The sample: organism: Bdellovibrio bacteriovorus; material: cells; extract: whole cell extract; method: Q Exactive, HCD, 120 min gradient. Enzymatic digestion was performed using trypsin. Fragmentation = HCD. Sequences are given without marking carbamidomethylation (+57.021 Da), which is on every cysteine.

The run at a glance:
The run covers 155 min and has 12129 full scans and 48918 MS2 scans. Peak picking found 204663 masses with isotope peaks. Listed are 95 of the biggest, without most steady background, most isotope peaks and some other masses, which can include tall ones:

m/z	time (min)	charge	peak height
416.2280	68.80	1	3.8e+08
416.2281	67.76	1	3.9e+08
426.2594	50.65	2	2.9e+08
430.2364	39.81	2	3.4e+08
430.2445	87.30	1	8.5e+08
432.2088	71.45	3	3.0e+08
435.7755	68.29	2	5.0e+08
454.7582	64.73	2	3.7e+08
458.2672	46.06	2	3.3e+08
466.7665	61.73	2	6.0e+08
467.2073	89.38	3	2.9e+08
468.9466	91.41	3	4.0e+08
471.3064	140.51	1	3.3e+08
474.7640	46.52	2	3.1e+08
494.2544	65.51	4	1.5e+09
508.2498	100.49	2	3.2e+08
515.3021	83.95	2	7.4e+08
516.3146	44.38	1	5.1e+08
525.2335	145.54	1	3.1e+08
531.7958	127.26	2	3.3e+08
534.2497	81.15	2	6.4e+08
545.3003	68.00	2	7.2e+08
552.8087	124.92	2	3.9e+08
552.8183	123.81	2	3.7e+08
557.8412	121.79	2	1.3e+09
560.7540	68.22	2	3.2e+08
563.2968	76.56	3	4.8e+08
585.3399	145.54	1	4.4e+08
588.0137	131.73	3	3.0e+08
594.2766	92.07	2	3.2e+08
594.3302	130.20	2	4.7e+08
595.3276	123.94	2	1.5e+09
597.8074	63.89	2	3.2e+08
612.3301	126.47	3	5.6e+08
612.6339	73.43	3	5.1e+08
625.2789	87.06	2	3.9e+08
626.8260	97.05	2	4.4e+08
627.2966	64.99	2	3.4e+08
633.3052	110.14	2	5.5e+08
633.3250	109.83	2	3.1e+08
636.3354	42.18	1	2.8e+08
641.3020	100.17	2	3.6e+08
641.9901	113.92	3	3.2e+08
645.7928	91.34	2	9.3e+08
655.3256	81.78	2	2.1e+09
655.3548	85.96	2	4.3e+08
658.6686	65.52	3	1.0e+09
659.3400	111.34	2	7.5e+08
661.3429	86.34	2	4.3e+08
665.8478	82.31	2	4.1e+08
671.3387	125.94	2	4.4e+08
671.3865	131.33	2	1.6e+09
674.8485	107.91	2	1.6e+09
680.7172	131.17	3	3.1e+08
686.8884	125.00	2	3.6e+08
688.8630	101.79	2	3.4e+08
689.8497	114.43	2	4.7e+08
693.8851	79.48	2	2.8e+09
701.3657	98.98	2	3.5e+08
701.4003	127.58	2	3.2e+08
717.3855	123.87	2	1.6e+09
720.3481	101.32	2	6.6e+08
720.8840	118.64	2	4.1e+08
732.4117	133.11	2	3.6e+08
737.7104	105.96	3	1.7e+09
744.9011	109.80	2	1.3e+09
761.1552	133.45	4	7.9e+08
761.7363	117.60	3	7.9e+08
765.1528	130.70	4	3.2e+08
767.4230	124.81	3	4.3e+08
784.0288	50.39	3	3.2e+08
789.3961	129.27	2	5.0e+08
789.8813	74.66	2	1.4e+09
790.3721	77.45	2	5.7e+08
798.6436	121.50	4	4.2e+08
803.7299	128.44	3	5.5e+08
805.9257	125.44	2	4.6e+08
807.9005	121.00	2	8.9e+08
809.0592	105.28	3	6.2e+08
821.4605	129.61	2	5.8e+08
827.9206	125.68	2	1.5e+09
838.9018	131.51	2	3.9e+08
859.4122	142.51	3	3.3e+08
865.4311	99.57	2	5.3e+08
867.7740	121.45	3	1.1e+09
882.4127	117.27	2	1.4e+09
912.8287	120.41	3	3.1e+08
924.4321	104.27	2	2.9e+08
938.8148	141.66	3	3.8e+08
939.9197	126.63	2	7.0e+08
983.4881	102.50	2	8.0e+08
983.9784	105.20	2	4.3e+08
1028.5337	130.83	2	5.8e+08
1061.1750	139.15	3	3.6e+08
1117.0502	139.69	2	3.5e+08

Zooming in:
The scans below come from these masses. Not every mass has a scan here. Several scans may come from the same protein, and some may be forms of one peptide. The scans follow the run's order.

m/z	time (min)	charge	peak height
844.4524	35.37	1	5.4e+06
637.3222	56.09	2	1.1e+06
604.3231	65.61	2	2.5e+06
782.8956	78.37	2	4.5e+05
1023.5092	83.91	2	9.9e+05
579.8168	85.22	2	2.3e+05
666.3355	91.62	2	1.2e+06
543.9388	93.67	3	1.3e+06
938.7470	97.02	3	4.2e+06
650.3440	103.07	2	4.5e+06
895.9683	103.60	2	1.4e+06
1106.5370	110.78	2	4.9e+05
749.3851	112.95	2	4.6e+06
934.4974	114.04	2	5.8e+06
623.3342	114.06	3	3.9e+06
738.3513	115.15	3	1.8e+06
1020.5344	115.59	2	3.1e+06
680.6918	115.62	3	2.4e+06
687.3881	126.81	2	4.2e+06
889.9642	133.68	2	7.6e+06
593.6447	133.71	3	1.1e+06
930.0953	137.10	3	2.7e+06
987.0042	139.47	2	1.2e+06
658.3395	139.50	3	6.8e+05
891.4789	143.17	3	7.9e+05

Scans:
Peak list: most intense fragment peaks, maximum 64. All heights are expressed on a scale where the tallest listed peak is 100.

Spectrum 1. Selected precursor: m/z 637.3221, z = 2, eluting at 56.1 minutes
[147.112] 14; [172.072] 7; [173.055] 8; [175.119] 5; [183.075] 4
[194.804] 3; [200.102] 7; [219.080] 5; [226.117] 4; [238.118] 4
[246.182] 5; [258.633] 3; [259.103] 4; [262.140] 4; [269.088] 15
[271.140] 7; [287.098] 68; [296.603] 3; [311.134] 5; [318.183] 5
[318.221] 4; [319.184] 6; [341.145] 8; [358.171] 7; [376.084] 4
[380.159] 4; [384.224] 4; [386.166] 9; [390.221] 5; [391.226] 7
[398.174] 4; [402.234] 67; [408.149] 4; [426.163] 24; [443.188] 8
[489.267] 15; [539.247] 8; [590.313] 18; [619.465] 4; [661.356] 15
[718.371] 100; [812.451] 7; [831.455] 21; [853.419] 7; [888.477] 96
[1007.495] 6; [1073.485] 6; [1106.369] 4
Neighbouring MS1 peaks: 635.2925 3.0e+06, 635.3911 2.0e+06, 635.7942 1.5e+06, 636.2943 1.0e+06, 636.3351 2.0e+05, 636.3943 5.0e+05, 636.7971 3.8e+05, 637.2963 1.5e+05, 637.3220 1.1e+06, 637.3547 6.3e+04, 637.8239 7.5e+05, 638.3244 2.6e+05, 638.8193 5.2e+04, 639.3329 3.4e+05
Annotated peaks: 147.11 = y1; 402.23 = y4; 489.27 = y5; 590.31 = y6; 661.36 = y7; 718.37 = y8; 831.46 = y9; 888.48 = y10; 173.06 = b2; 287.10 = b3; 386.17 = b4; 443.19 = b5; 384.22 = y4-H2O; 269.09 = b3-H2O; 426.16 = b5-NH3; 539.25 = b6-NH3; 259.10 = a3; 358.17 = a4; 172.07 = internal GN; 271.14 = internal GNV
ID: DGNVGIGATSPSAK 0.99
Protein: Cell wall surface anchor family protein (Bd0884, Q6MPH0)

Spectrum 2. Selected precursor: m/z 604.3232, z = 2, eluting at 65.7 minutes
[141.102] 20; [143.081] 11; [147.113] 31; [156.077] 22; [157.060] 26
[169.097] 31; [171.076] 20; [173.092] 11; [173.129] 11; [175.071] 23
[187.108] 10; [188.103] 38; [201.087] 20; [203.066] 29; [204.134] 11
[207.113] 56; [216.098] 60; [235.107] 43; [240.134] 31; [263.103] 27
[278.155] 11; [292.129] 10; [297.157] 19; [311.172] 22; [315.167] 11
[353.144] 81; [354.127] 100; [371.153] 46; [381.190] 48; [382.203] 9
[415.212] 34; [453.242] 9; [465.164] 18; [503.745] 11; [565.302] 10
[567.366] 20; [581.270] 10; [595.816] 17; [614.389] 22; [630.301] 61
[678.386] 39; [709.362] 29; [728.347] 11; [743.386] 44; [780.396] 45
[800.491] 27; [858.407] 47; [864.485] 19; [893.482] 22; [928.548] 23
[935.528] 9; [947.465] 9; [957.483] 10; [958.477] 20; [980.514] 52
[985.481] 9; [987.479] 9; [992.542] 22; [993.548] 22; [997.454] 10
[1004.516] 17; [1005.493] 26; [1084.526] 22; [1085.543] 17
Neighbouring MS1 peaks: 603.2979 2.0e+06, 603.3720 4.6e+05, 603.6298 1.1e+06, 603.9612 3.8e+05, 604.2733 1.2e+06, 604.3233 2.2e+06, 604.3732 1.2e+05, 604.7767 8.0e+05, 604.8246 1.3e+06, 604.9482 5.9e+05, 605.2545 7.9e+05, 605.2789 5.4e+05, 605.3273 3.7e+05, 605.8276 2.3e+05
Annotated peaks: 147.11 = y1; 565.30 = y5; 678.39 = y6; 864.49 = y8; 935.53 = y9; 992.54 = y10; 216.10 = b2; 614.39 = y6-CH4SO; 800.49 = y8-CH4SO; 928.55 = y10-CH4SO; 188.10 = a2; 993.55 = y10+i
ID: NTGASVLM(ox)VTAK 0.90
Protein: DNA-binding response regulator PhoB (phoB, Q6MP48)

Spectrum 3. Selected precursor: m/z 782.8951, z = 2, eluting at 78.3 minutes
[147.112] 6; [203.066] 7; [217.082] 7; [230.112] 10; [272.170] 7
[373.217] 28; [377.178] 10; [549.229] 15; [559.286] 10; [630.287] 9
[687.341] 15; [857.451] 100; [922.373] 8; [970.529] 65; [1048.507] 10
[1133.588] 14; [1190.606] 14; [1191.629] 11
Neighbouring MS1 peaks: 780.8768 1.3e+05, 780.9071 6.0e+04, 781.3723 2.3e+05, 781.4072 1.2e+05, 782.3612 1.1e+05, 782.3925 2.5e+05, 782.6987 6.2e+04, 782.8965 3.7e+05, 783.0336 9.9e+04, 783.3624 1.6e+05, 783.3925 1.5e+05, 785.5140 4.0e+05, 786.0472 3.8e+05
Annotated peaks: 272.17 = y2; 373.22 = y3; 559.29 = y5; 687.34 = y6; 857.45 = y8; 970.53 = y9; 1133.59 = y10; 1190.61 = y11; 217.08 = internal DT
ID: ASTNGYIGIQADTPR selected as M+1 0.99
Protein: Cell wall surface anchor family protein (Bd0884, Q6MPH0)

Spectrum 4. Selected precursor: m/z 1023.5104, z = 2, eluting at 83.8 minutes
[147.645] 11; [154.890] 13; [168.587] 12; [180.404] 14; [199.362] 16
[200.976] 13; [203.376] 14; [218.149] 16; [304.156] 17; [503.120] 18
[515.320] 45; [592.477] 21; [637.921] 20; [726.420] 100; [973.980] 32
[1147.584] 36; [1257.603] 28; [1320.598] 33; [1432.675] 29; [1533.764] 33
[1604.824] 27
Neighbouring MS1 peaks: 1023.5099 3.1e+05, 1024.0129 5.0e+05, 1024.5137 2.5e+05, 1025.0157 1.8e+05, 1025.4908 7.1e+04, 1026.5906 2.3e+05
Annotated peaks: 218.15 = y2; 515.32 = y5; 726.42 = y7; 1147.58 = y11; 1533.76 = y15; 973.98 = y20^2; 1320.60 = b14
ID: VPTGSATGDLSGNYPNPTVAK 0.90
Protein: Cell wall surface anchor family protein (Bd0884, Q6MPH0)

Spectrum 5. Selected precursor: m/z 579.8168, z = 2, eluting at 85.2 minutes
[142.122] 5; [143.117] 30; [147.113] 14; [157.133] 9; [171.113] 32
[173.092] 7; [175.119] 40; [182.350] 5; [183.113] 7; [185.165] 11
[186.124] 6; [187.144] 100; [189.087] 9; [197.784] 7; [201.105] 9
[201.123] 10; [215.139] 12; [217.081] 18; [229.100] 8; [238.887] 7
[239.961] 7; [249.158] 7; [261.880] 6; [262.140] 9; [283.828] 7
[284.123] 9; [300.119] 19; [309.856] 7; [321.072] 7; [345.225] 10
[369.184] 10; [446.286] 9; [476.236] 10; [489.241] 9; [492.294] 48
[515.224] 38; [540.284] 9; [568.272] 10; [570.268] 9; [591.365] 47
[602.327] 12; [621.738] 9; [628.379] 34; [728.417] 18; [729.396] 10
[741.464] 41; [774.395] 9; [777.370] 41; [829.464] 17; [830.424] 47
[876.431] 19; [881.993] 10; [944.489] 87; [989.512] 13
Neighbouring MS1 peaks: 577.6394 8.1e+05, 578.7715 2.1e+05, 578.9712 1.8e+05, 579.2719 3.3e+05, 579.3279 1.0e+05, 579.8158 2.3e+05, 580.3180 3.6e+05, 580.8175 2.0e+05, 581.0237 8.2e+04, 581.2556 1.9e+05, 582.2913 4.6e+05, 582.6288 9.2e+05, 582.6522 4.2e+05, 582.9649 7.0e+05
Annotated peaks: 175.12 = y1; 345.23 = y3; 492.29 = y4; 591.37 = y5; 728.42 = y6; 829.46 = y7; 944.49 = y8; 215.14 = b2; 568.27 = b5; 187.14 = a2
ID: TIDTHVFGLR 0.99
Protein: DNA-binding response regulator PhoB (phoB, Q6MP48)

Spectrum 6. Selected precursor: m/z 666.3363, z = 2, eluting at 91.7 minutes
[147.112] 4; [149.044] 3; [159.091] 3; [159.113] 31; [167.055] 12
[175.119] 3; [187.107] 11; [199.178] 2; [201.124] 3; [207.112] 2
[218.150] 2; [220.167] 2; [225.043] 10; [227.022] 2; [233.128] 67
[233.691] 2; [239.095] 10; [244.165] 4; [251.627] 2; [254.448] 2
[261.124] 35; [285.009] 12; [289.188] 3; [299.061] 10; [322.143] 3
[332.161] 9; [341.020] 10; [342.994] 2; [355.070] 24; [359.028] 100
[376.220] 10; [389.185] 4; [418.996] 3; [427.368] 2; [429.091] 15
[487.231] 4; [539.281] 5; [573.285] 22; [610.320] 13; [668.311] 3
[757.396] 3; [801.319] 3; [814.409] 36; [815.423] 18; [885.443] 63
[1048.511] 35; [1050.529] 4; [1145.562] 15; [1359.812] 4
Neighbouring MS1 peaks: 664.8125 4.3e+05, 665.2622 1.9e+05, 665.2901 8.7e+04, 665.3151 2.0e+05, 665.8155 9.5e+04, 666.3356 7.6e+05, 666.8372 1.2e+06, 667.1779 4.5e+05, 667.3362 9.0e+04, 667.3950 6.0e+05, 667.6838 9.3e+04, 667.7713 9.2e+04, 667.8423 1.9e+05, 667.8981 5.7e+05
Annotated peaks: 147.11 = y1; 218.15 = y2; 289.19 = y3; 376.22 = y4; 539.28 = y5; 610.32 = y6; 814.41 = y8; 885.44 = y9; 1048.51 = y10; 1145.56 = y11; 573.29 = y11^2; 187.11 = b2; 201.12 = y2-NH3; 159.11 = a2; 332.16 = internal PYA
ID: SVPYAGFAYSAAK 0.99
Protein: Cell wall surface anchor family protein (Bd0884, Q6MPH0)

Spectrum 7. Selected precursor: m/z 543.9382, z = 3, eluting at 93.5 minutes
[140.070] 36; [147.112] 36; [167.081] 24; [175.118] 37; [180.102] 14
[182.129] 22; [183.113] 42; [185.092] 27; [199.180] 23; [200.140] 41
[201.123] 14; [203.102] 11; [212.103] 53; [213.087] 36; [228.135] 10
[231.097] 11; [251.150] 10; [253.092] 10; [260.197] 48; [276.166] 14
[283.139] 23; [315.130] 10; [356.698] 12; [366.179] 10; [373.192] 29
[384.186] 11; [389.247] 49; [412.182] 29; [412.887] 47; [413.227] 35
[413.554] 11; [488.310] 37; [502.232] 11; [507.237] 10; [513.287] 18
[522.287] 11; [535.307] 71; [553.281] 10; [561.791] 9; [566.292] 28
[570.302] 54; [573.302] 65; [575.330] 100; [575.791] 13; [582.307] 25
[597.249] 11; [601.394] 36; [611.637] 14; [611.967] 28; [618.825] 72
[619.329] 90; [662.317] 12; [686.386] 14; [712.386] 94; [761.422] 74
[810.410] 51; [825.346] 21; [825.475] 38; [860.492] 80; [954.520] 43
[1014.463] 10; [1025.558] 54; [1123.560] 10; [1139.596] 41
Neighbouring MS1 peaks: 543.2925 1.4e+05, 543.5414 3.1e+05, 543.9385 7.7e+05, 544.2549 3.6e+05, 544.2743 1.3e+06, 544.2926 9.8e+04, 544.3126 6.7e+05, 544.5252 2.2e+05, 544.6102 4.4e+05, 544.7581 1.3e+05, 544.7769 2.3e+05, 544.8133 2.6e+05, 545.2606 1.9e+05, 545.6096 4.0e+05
Annotated peaks: 175.12 = y1; 276.17 = y2; 389.25 = y3; 575.33 = y4; 712.39 = y5; 356.70 = y5^2; 825.48 = y6; 954.52 = y7; 1025.56 = y8; 513.29 = y8^2; 1139.60 = y9; 570.30 = y9^2; 618.83 = y10^2; 412.89 = y10^3; 231.10 = b2; 561.79 = y9-NH3^2; 213.09 = b2-H2O; 203.10 = a2; 283.14 = internal PNA; 315.13 = internal NAE; 412.18 = internal PNAE; 619.33 = y10^2+i
ID: ETYPNAEIHWITR 0.99
Protein: Heptosyltransferase (Bd2366, Q6MKM2)

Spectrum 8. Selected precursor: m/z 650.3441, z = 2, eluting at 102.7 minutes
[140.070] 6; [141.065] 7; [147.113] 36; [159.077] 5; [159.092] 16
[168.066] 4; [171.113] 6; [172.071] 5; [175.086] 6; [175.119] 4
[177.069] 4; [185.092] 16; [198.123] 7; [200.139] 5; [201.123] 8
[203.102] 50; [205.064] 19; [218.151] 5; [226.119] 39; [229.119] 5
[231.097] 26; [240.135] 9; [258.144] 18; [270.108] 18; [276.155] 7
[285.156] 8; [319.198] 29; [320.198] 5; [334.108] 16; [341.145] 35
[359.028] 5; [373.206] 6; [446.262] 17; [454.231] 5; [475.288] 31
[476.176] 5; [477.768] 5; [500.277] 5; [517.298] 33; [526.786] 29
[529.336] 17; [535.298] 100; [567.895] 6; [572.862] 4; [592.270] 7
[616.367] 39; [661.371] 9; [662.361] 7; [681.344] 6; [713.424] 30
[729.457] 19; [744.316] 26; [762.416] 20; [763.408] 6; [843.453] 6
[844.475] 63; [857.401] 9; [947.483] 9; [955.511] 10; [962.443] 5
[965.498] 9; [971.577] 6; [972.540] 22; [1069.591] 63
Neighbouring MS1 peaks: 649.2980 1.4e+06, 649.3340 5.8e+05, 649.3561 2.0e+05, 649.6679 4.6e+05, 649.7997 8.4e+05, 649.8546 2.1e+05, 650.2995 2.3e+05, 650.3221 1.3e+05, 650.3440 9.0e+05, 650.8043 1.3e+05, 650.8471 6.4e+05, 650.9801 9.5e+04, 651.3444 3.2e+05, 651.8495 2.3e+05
Annotated peaks: 147.11 = y1; 276.16 = y2; 446.26 = y4; 517.30 = y5; 616.37 = y6; 729.46 = y7; 844.48 = y8; 972.54 = y9; 1069.59 = y10; 535.30 = y10^2; 231.10 = b2; 258.14 = y2-H2O; 500.28 = y5-NH3; 955.51 = y9-NH3; 477.77 = y9-H2O^2; 526.79 = y10-NH3^2; 203.10 = a2; 171.11 = internal VA; 198.12 = internal PQ-CO; 201.12 = internal DI-CO; 226.12 = internal PQ; 229.12 = internal DI; 341.15 = internal PQD; 454.23 = internal PQDI
ID: TEPQDIVAGLEK 0.99
Protein: DNA-binding response regulator PhoB (phoB, Q6MP48)

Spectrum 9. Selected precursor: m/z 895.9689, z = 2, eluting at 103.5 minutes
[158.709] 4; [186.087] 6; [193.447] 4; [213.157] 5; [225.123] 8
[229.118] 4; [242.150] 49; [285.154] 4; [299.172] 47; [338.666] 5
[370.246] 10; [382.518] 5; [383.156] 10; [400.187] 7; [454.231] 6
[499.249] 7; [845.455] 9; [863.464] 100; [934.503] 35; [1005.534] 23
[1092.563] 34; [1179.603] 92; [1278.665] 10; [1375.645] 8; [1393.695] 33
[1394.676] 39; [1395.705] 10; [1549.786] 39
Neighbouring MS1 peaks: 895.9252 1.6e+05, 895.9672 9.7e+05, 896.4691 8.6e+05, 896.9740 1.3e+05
Annotated peaks: 863.46 = y8; 934.50 = y9; 1005.53 = y10; 1092.56 = y11; 1179.60 = y12; 1278.67 = y13; 1393.70 = y14; 1549.79 = y16; 242.15 = b2; 299.17 = b3; 845.46 = y8-H2O; 225.12 = b2-NH3; 186.09 = internal QG; 285.15 = internal QGV
ID: IQGVDVSSAAPTSGNFLK 0.99
Protein: Cell wall surface anchor family protein (Bd0884, Q6MPH0)

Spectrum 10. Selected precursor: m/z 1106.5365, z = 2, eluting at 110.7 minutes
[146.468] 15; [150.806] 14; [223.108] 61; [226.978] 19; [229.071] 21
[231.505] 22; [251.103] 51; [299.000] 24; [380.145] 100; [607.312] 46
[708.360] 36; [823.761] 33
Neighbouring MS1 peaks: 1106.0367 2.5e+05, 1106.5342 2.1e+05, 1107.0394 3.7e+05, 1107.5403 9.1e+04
Annotated peaks: 607.31 = y5; 708.36 = y6; 251.10 = b2; 380.15 = b3; 223.11 = a2
ID: SYEISYNGEPLHLTPSEFK selected as M+1 0.60
Protein: DNA-binding response regulator PhoB (phoB, Q6MP48), if the peptide is right

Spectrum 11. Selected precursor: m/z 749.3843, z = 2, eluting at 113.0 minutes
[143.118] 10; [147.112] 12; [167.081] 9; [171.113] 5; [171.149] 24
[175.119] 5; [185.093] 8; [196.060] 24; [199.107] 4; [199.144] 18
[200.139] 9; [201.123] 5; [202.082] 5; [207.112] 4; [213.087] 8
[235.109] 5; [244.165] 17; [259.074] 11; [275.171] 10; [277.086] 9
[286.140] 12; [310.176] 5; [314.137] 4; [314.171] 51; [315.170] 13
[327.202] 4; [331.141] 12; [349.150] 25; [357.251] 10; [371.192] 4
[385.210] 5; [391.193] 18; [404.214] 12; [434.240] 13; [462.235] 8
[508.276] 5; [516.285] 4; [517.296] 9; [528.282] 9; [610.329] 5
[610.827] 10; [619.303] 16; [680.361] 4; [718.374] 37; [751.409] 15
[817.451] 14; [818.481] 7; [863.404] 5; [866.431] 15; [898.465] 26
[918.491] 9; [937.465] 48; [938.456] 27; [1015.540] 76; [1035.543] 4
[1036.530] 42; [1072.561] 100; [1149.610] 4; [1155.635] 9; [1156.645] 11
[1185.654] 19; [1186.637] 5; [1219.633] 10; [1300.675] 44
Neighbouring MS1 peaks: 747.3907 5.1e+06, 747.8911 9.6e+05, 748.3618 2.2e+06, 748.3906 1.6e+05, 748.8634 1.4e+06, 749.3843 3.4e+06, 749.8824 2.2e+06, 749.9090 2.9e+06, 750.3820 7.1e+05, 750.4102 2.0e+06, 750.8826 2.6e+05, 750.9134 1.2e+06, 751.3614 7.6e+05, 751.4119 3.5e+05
Annotated peaks: 147.11 = y1; 310.18 = y2; 528.28 = y4; 898.47 = y8; 171.11 = b2; 286.14 = b3; 143.12 = a2
ID: AVDSNIGAEIAFYK 0.90
Protein: Cell wall surface anchor family protein (Bd0884, Q6MPH0)
Further peaks fit a co-eluting peptide: VVDLGPTVVLDSER, 2+, precursor 749.91. Ions: 175.12 = y1; 199.14 = b2; 314.17 = b3; 391.19 = y3; 619.30 = y5; 718.37 = y6; 918.49 = y8; 1015.54 = y9; 1072.56 = y10; 1300.68 = y12

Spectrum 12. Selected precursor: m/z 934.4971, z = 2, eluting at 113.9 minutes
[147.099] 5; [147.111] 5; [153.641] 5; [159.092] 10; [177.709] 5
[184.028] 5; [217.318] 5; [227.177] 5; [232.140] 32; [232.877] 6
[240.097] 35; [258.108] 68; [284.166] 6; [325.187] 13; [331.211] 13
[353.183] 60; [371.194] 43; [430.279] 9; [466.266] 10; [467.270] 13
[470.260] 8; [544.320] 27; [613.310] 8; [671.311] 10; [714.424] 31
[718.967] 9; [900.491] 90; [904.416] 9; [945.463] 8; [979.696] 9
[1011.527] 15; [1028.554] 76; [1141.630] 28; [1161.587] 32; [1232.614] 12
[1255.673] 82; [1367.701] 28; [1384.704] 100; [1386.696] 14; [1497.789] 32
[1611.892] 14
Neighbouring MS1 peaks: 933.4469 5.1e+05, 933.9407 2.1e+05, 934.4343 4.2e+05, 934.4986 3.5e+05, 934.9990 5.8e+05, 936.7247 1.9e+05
Annotated peaks: 232.14 = y2; 331.21 = y3; 430.28 = y4; 544.32 = y5; 714.42 = y7; 900.49 = y9; 1028.55 = y10; 1141.63 = y11; 1255.67 = y12; 1384.70 = y13; 1497.79 = y14; 258.11 = b2; 371.19 = b3; 613.31 = b5; 1011.53 = y10-NH3; 1367.70 = y13-NH3; 240.10 = b2-H2O; 353.18 = b3-H2O; 466.27 = b4-H2O; 227.18 = internal LI; 470.26 = internal LIEN
ID: EQLIENIQGEGINVVGR 0.99
Protein: DNA-binding response regulator PhoB (phoB, Q6MP48)

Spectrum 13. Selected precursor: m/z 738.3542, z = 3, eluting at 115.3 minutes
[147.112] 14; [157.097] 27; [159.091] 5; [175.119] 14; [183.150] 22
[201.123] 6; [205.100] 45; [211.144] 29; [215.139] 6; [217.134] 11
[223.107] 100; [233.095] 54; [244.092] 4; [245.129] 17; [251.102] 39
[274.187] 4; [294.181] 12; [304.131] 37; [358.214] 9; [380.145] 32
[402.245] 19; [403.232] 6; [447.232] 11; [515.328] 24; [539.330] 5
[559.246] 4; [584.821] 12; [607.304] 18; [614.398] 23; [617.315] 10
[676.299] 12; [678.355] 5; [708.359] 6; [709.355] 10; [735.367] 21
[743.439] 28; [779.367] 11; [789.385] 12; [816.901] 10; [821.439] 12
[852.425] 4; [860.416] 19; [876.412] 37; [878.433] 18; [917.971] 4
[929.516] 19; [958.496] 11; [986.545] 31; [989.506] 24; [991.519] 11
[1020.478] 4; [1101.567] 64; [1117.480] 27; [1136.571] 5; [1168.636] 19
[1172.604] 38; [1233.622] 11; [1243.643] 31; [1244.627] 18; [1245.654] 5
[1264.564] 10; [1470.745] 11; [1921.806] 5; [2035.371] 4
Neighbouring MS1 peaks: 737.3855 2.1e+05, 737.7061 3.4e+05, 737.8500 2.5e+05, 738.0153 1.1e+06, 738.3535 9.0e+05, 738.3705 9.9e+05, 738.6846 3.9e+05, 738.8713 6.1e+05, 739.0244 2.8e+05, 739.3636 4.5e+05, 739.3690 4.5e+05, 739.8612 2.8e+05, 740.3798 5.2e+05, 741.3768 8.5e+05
Annotated peaks: 147.11 = y1; 294.18 = y2; 607.30 = y5; 708.36 = y6; 821.44 = y7; 958.50 = y8; 1168.64 = y10; 584.82 = y10^2; 735.37 = y13^2; 816.90 = y14^2; 860.42 = y15^2; 251.10 = b2; 380.15 = b3; 233.10 = b2-H2O; 223.11 = a2
ID: SYEISYN(deam)GEPLHLTPSEFK selected as M+1 0.90
Protein: DNA-binding response regulator PhoB (phoB, Q6MP48)

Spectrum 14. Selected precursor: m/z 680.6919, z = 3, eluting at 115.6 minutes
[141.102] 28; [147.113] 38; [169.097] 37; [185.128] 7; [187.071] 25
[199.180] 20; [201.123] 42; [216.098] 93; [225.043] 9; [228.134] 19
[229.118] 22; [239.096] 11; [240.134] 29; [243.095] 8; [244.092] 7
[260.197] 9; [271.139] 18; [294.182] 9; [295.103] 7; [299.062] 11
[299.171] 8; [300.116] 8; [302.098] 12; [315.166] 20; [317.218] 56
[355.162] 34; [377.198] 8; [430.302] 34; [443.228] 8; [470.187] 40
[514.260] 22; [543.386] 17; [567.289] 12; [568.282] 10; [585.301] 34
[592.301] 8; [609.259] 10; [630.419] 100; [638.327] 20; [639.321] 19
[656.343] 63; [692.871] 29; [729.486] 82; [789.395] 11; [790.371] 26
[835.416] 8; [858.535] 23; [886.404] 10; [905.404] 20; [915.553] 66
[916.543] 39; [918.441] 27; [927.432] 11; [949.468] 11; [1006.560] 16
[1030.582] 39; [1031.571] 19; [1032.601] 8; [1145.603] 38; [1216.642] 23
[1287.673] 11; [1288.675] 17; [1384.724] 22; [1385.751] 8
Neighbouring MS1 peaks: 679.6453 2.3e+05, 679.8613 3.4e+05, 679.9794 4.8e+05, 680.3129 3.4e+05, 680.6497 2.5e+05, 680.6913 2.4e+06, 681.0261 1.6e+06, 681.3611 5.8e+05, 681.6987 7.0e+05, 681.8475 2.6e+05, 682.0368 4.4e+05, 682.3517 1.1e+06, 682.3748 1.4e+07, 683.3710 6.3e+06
Annotated peaks: 147.11 = y1; 260.20 = y2; 317.22 = y3; 430.30 = y4; 543.39 = y5; 630.42 = y6; 729.49 = y7; 858.54 = y8; 915.55 = y9; 1030.58 = y10; 1145.60 = y11; 1216.64 = y12; 1287.67 = y13; 1384.72 = y14; 692.87 = y14^2; 216.10 = b2; 315.17 = b3; 443.23 = b4; 514.26 = b5; 585.30 = b6; 656.34 = b7; 567.29 = b6-H2O; 638.33 = b7-H2O; 141.10 = internal AP-CO; 169.10 = internal AP; 187.07 = internal AD; 201.12 = internal SL; 228.13 = internal QV; 229.12 = internal EV; 240.13 = internal AAP; 271.14 = internal QAA; 299.17 = internal VQA; 302.10 = internal ADD; 355.16 = internal PAAD; 470.19 = internal PAADD; 1288.68 = y13+i
ID: SQVQAAAPAADDGEVSLLGLK 0.99
Protein: DNA-binding response regulator PhoB (phoB, Q6MP48)

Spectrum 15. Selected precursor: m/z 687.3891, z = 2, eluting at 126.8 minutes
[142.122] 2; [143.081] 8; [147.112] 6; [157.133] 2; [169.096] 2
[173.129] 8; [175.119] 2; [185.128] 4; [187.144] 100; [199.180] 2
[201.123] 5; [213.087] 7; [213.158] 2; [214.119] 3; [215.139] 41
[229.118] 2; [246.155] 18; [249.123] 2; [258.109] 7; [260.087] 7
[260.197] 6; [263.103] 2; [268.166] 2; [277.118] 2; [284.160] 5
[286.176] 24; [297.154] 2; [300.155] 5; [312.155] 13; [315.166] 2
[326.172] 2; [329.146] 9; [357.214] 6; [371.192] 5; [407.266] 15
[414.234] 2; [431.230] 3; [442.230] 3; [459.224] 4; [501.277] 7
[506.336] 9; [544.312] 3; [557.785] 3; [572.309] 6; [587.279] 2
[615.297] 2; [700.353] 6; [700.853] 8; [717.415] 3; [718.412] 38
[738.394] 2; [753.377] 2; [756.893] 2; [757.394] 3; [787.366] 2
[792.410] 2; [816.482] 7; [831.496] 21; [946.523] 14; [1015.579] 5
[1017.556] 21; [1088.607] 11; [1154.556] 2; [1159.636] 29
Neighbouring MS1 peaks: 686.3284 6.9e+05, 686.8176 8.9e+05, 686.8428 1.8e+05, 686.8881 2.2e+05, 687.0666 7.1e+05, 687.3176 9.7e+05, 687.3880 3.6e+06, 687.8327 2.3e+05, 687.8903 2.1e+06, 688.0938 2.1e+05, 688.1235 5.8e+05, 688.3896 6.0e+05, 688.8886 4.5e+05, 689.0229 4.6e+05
Annotated peaks: 147.11 = y1; 260.20 = y2; 407.27 = y3; 506.34 = y4; 718.41 = y6; 831.50 = y7; 946.52 = y8; 1017.56 = y9; 1088.61 = y10; 1159.64 = y11; 215.14 = b2; 286.18 = b3; 357.21 = b4; 268.17 = b3-H2O; 187.14 = a2; 143.08 = internal AA; 157.13 = internal IA-CO; 185.13 = internal IA; 201.12 = internal DL-CO; 213.09 = internal PD; 214.12 = internal AAA; 229.12 = internal DL; 258.11 = internal AAD; 300.16 = internal ADL; 312.16 = internal PDV; 326.17 = internal DLP; 329.15 = internal AAAD; 371.19 = internal AADL; 459.22 = internal PDVF; 572.31 = internal PDVFL
ID: TIAAADLPDVFLK 0.99
Protein: Cell wall surface anchor family protein (Bd0884, Q6MPH0)

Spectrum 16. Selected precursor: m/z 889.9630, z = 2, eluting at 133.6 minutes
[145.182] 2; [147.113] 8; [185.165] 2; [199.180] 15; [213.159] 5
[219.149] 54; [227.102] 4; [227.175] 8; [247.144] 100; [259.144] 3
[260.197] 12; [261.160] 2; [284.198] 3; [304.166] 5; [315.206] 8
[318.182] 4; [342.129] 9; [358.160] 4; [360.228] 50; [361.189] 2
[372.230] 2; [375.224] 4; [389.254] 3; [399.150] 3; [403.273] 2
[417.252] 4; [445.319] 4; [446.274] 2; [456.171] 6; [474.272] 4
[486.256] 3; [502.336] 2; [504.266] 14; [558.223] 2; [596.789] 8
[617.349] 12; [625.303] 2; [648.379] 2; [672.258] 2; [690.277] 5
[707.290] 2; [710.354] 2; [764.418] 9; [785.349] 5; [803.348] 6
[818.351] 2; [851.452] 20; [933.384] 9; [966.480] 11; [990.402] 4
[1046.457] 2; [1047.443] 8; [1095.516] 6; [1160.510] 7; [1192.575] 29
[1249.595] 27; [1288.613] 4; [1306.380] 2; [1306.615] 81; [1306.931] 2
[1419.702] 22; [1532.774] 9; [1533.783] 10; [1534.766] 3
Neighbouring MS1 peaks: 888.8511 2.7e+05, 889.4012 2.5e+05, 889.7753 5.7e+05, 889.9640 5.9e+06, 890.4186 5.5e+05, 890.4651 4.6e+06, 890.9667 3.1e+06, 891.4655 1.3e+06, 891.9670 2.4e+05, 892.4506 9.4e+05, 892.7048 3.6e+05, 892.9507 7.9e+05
Annotated peaks: 147.11 = y1; 260.20 = y2; 375.22 = y3; 504.27 = y4; 617.35 = y5; 764.42 = y6; 851.45 = y7; 966.48 = y8; 1095.52 = y9; 1192.58 = y10; 596.79 = y10^2; 1249.60 = y11; 625.30 = y11^2; 1306.62 = y12; 1419.70 = y13; 710.35 = y13^2; 1532.77 = y14; 247.14 = b2; 360.23 = b3; 486.26 = y4-H2O; 1288.61 = y12-H2O; 219.15 = a2; 185.17 = internal VL-CO; 199.18 = internal LL-CO; 213.16 = internal VL; 227.10 = internal PE; 227.18 = internal LL; 261.16 = internal FI; 284.20 = internal LLG; 342.13 = internal PED; 358.16 = internal IED; 399.15 = internal GPED; 1533.78 = y14+i
ID: FVLLGGPEDSFIEDIK 0.99
Protein: Heptosyltransferase (Bd2366, Q6MKM2)

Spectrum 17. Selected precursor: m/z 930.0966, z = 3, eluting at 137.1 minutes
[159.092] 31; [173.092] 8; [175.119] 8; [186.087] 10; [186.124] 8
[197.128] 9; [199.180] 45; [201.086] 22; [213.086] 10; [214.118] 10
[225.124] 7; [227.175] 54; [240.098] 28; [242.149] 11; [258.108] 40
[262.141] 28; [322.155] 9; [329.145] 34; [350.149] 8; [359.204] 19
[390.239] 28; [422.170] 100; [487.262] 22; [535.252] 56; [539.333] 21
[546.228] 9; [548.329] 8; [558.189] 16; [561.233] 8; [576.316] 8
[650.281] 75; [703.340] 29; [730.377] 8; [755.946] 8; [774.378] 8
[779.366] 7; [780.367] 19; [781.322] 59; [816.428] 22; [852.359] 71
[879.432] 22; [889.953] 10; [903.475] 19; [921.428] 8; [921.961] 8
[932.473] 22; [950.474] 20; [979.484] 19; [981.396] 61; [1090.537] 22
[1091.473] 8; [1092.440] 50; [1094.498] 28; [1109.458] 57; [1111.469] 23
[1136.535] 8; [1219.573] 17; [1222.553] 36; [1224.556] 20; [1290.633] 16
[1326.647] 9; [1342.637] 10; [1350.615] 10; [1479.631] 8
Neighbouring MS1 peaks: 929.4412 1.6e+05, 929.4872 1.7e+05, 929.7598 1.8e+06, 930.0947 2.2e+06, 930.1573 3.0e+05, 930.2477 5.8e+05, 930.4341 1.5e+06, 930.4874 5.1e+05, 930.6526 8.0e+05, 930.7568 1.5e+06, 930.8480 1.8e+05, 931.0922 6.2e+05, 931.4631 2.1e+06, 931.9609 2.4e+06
Annotated peaks: nothing assigned
ID: no confident match

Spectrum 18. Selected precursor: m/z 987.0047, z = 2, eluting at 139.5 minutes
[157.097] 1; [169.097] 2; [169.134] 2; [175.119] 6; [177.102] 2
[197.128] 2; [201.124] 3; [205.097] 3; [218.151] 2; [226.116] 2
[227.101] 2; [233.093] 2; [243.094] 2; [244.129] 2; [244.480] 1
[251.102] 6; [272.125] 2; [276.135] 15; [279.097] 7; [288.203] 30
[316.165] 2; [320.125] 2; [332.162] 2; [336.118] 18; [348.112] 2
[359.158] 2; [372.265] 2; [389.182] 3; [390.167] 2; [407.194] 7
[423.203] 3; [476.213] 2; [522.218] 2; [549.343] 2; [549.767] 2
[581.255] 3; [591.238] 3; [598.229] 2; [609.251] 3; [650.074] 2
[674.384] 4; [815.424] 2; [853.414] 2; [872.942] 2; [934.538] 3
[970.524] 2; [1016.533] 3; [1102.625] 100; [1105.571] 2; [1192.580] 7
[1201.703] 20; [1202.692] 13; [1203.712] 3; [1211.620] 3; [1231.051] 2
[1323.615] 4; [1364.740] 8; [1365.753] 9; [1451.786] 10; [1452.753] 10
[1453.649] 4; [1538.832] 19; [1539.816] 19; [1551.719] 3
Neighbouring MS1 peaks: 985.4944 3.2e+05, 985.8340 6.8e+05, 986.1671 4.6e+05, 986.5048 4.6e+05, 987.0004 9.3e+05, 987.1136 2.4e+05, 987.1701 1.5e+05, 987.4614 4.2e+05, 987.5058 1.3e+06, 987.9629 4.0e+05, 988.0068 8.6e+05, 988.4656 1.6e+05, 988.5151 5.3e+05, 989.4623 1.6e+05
Annotated peaks: 175.12 = y1; 288.20 = y2; 674.38 = y6; 934.54 = y8; 1102.63 = y10; 1201.70 = y11; 1364.74 = y12; 1451.79 = y13; 1538.83 = y14; 279.10 = b2; 336.12 = b3; 522.22 = b5; 609.25 = b6; 591.24 = b6-H2O; 251.10 = a2; 581.26 = a6; 157.10 = internal GV; 169.10 = internal PA; 169.13 = internal VP-CO; 197.13 = internal VP; 201.12 = internal LS; 226.12 = internal GVS-H2O; 244.13 = internal GVS; 272.13 = internal DGV; 316.17 = internal PAF; 359.16 = internal DGVS; 1365.75 = y12+i
ID: YDGVSSYVPAFLSLADIR 0.99
Protein: Cell wall surface anchor family protein (Bd0884, Q6MPH0)

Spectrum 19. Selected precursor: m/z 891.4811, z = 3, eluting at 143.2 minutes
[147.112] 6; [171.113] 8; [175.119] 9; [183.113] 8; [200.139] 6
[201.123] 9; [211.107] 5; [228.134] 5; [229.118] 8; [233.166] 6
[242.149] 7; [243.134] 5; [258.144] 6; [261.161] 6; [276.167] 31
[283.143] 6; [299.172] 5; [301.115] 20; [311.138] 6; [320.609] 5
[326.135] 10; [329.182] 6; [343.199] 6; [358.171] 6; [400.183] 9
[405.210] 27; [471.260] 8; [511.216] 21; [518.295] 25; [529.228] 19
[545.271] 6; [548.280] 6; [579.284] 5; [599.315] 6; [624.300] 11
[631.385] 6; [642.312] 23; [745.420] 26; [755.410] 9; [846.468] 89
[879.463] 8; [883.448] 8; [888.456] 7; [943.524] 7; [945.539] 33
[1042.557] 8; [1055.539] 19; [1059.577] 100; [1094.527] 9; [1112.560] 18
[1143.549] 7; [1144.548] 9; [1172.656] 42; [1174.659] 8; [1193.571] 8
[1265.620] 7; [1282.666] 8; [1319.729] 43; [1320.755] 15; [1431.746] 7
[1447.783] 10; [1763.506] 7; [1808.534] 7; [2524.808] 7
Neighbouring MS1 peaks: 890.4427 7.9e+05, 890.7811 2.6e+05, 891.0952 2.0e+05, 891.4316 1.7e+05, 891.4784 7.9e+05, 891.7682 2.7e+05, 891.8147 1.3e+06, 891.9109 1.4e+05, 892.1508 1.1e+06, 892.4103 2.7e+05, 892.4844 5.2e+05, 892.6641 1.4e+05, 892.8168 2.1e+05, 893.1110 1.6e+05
Annotated peaks: 175.12 = y1; 276.17 = y2; 405.21 = y3; 518.30 = y4; 631.39 = y5; 745.42 = y6; 846.47 = y7; 945.54 = y8; 1059.58 = y9; 1172.66 = y10; 1319.73 = y11; 1447.78 = y12; 229.12 = b2; 529.23 = b5; 642.31 = b6; 883.45 = b8; 1055.54 = b10; 1112.56 = b11; 1042.56 = y9-NH3; 211.11 = b2-H2O; 326.14 = b3-H2O; 511.22 = b5-H2O; 624.30 = b6-H2O; 201.12 = a2; 171.11 = internal GL; 200.14 = internal LN-CO; 228.13 = internal LN; 233.17 = internal FL-CO; 242.15 = internal QI; 243.13 = internal LE; 261.16 = internal FL; 299.17 = internal GQI; 301.12 = internal DGQ; 329.18 = internal TNI; 343.20 = internal IQT; 358.17 = internal QTAG; 400.18 = internal VDGQ
ID: EVDGQIIQTAGLQFLNVTNILETR 0.99
Protein: PilZ domain-containing protein (Bd2717, Q6MJQ3)

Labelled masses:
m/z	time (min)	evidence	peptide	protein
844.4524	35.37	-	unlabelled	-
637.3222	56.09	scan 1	DGNVGIGATSPSAK	Cell wall surface anchor family protein (Q6MPH0)
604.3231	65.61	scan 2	NTGASVLM(ox)VTAK	phoB
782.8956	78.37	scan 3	ASTNGYIGIQADTPR selected as M+1	Cell wall surface anchor family protein (Q6MPH0)
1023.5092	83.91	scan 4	VPTGSATGDLSGNYPNPTVAK	Cell wall surface anchor family protein (Q6MPH0)
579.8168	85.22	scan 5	TIDTHVFGLR	phoB
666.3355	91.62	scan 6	SVPYAGFAYSAAK	Cell wall surface anchor family protein (Q6MPH0)
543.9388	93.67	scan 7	ETYPNAEIHWITR	Heptosyltransferase (Q6MKM2)
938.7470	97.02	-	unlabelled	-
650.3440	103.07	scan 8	TEPQDIVAGLEK	phoB
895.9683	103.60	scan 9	IQGVDVSSAAPTSGNFLK	Cell wall surface anchor family protein (Q6MPH0)
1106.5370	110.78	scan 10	SYEISYNGEPLHLTPSEFK selected as M+1 (uncertain)	phoB, if the peptide is right
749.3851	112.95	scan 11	AVDSNIGAEIAFYK	Cell wall surface anchor family protein (Q6MPH0)
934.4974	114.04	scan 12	EQLIENIQGEGINVVGR	phoB
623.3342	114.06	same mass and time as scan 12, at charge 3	EQLIENIQGEGINVVGR	phoB
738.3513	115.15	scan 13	SYEISYN(deam)GEPLHLTPSEFK selected as M+1	phoB
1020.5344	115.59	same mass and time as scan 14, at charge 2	SQVQAAAPAADDGEVSLLGLK	phoB
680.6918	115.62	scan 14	SQVQAAAPAADDGEVSLLGLK	phoB
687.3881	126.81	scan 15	TIAAADLPDVFLK	Cell wall surface anchor family protein (Q6MPH0)
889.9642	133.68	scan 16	FVLLGGPEDSFIEDIK	Heptosyltransferase (Q6MKM2)
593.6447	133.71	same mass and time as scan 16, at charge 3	FVLLGGPEDSFIEDIK	Heptosyltransferase (Q6MKM2)
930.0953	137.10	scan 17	unlabelled	-
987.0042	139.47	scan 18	YDGVSSYVPAFLSLADIR	Cell wall surface anchor family protein (Q6MPH0)
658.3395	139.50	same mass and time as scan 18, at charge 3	YDGVSSYVPAFLSLADIR	Cell wall surface anchor family protein (Q6MPH0)
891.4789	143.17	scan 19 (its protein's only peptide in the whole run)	EVDGQIIQTAGLQFLNVTNILETR	PilZ domain-containing protein (Q6MJQ3) (rests on one peptide)

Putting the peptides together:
- Scans 1, 3, 4, 6, 9, 11, 15 and 18: 8 peptides of Cell wall surface anchor family protein (Bd0884, Q6MPH0). These scans cover residues 146-158, 247-285, 454-471, 536-548, 582-595, 693-706 and 889-903 of its 1148 residues.
- Scans 2, 5, 8, 12, 13 and 14: 6 peptides of DNA-binding response regulator PhoB (phoB, Q6MP48). These scans cover residues 66-89, 115-135, 140-158 and 174-200 of its 225 residues. Scan 10 may belong here too.
- Scans 7 and 16: 2 peptides of Heptosyltransferase (Bd2366, Q6MKM2). These scans cover residues 34-46 and 218-233 of its 348 residues.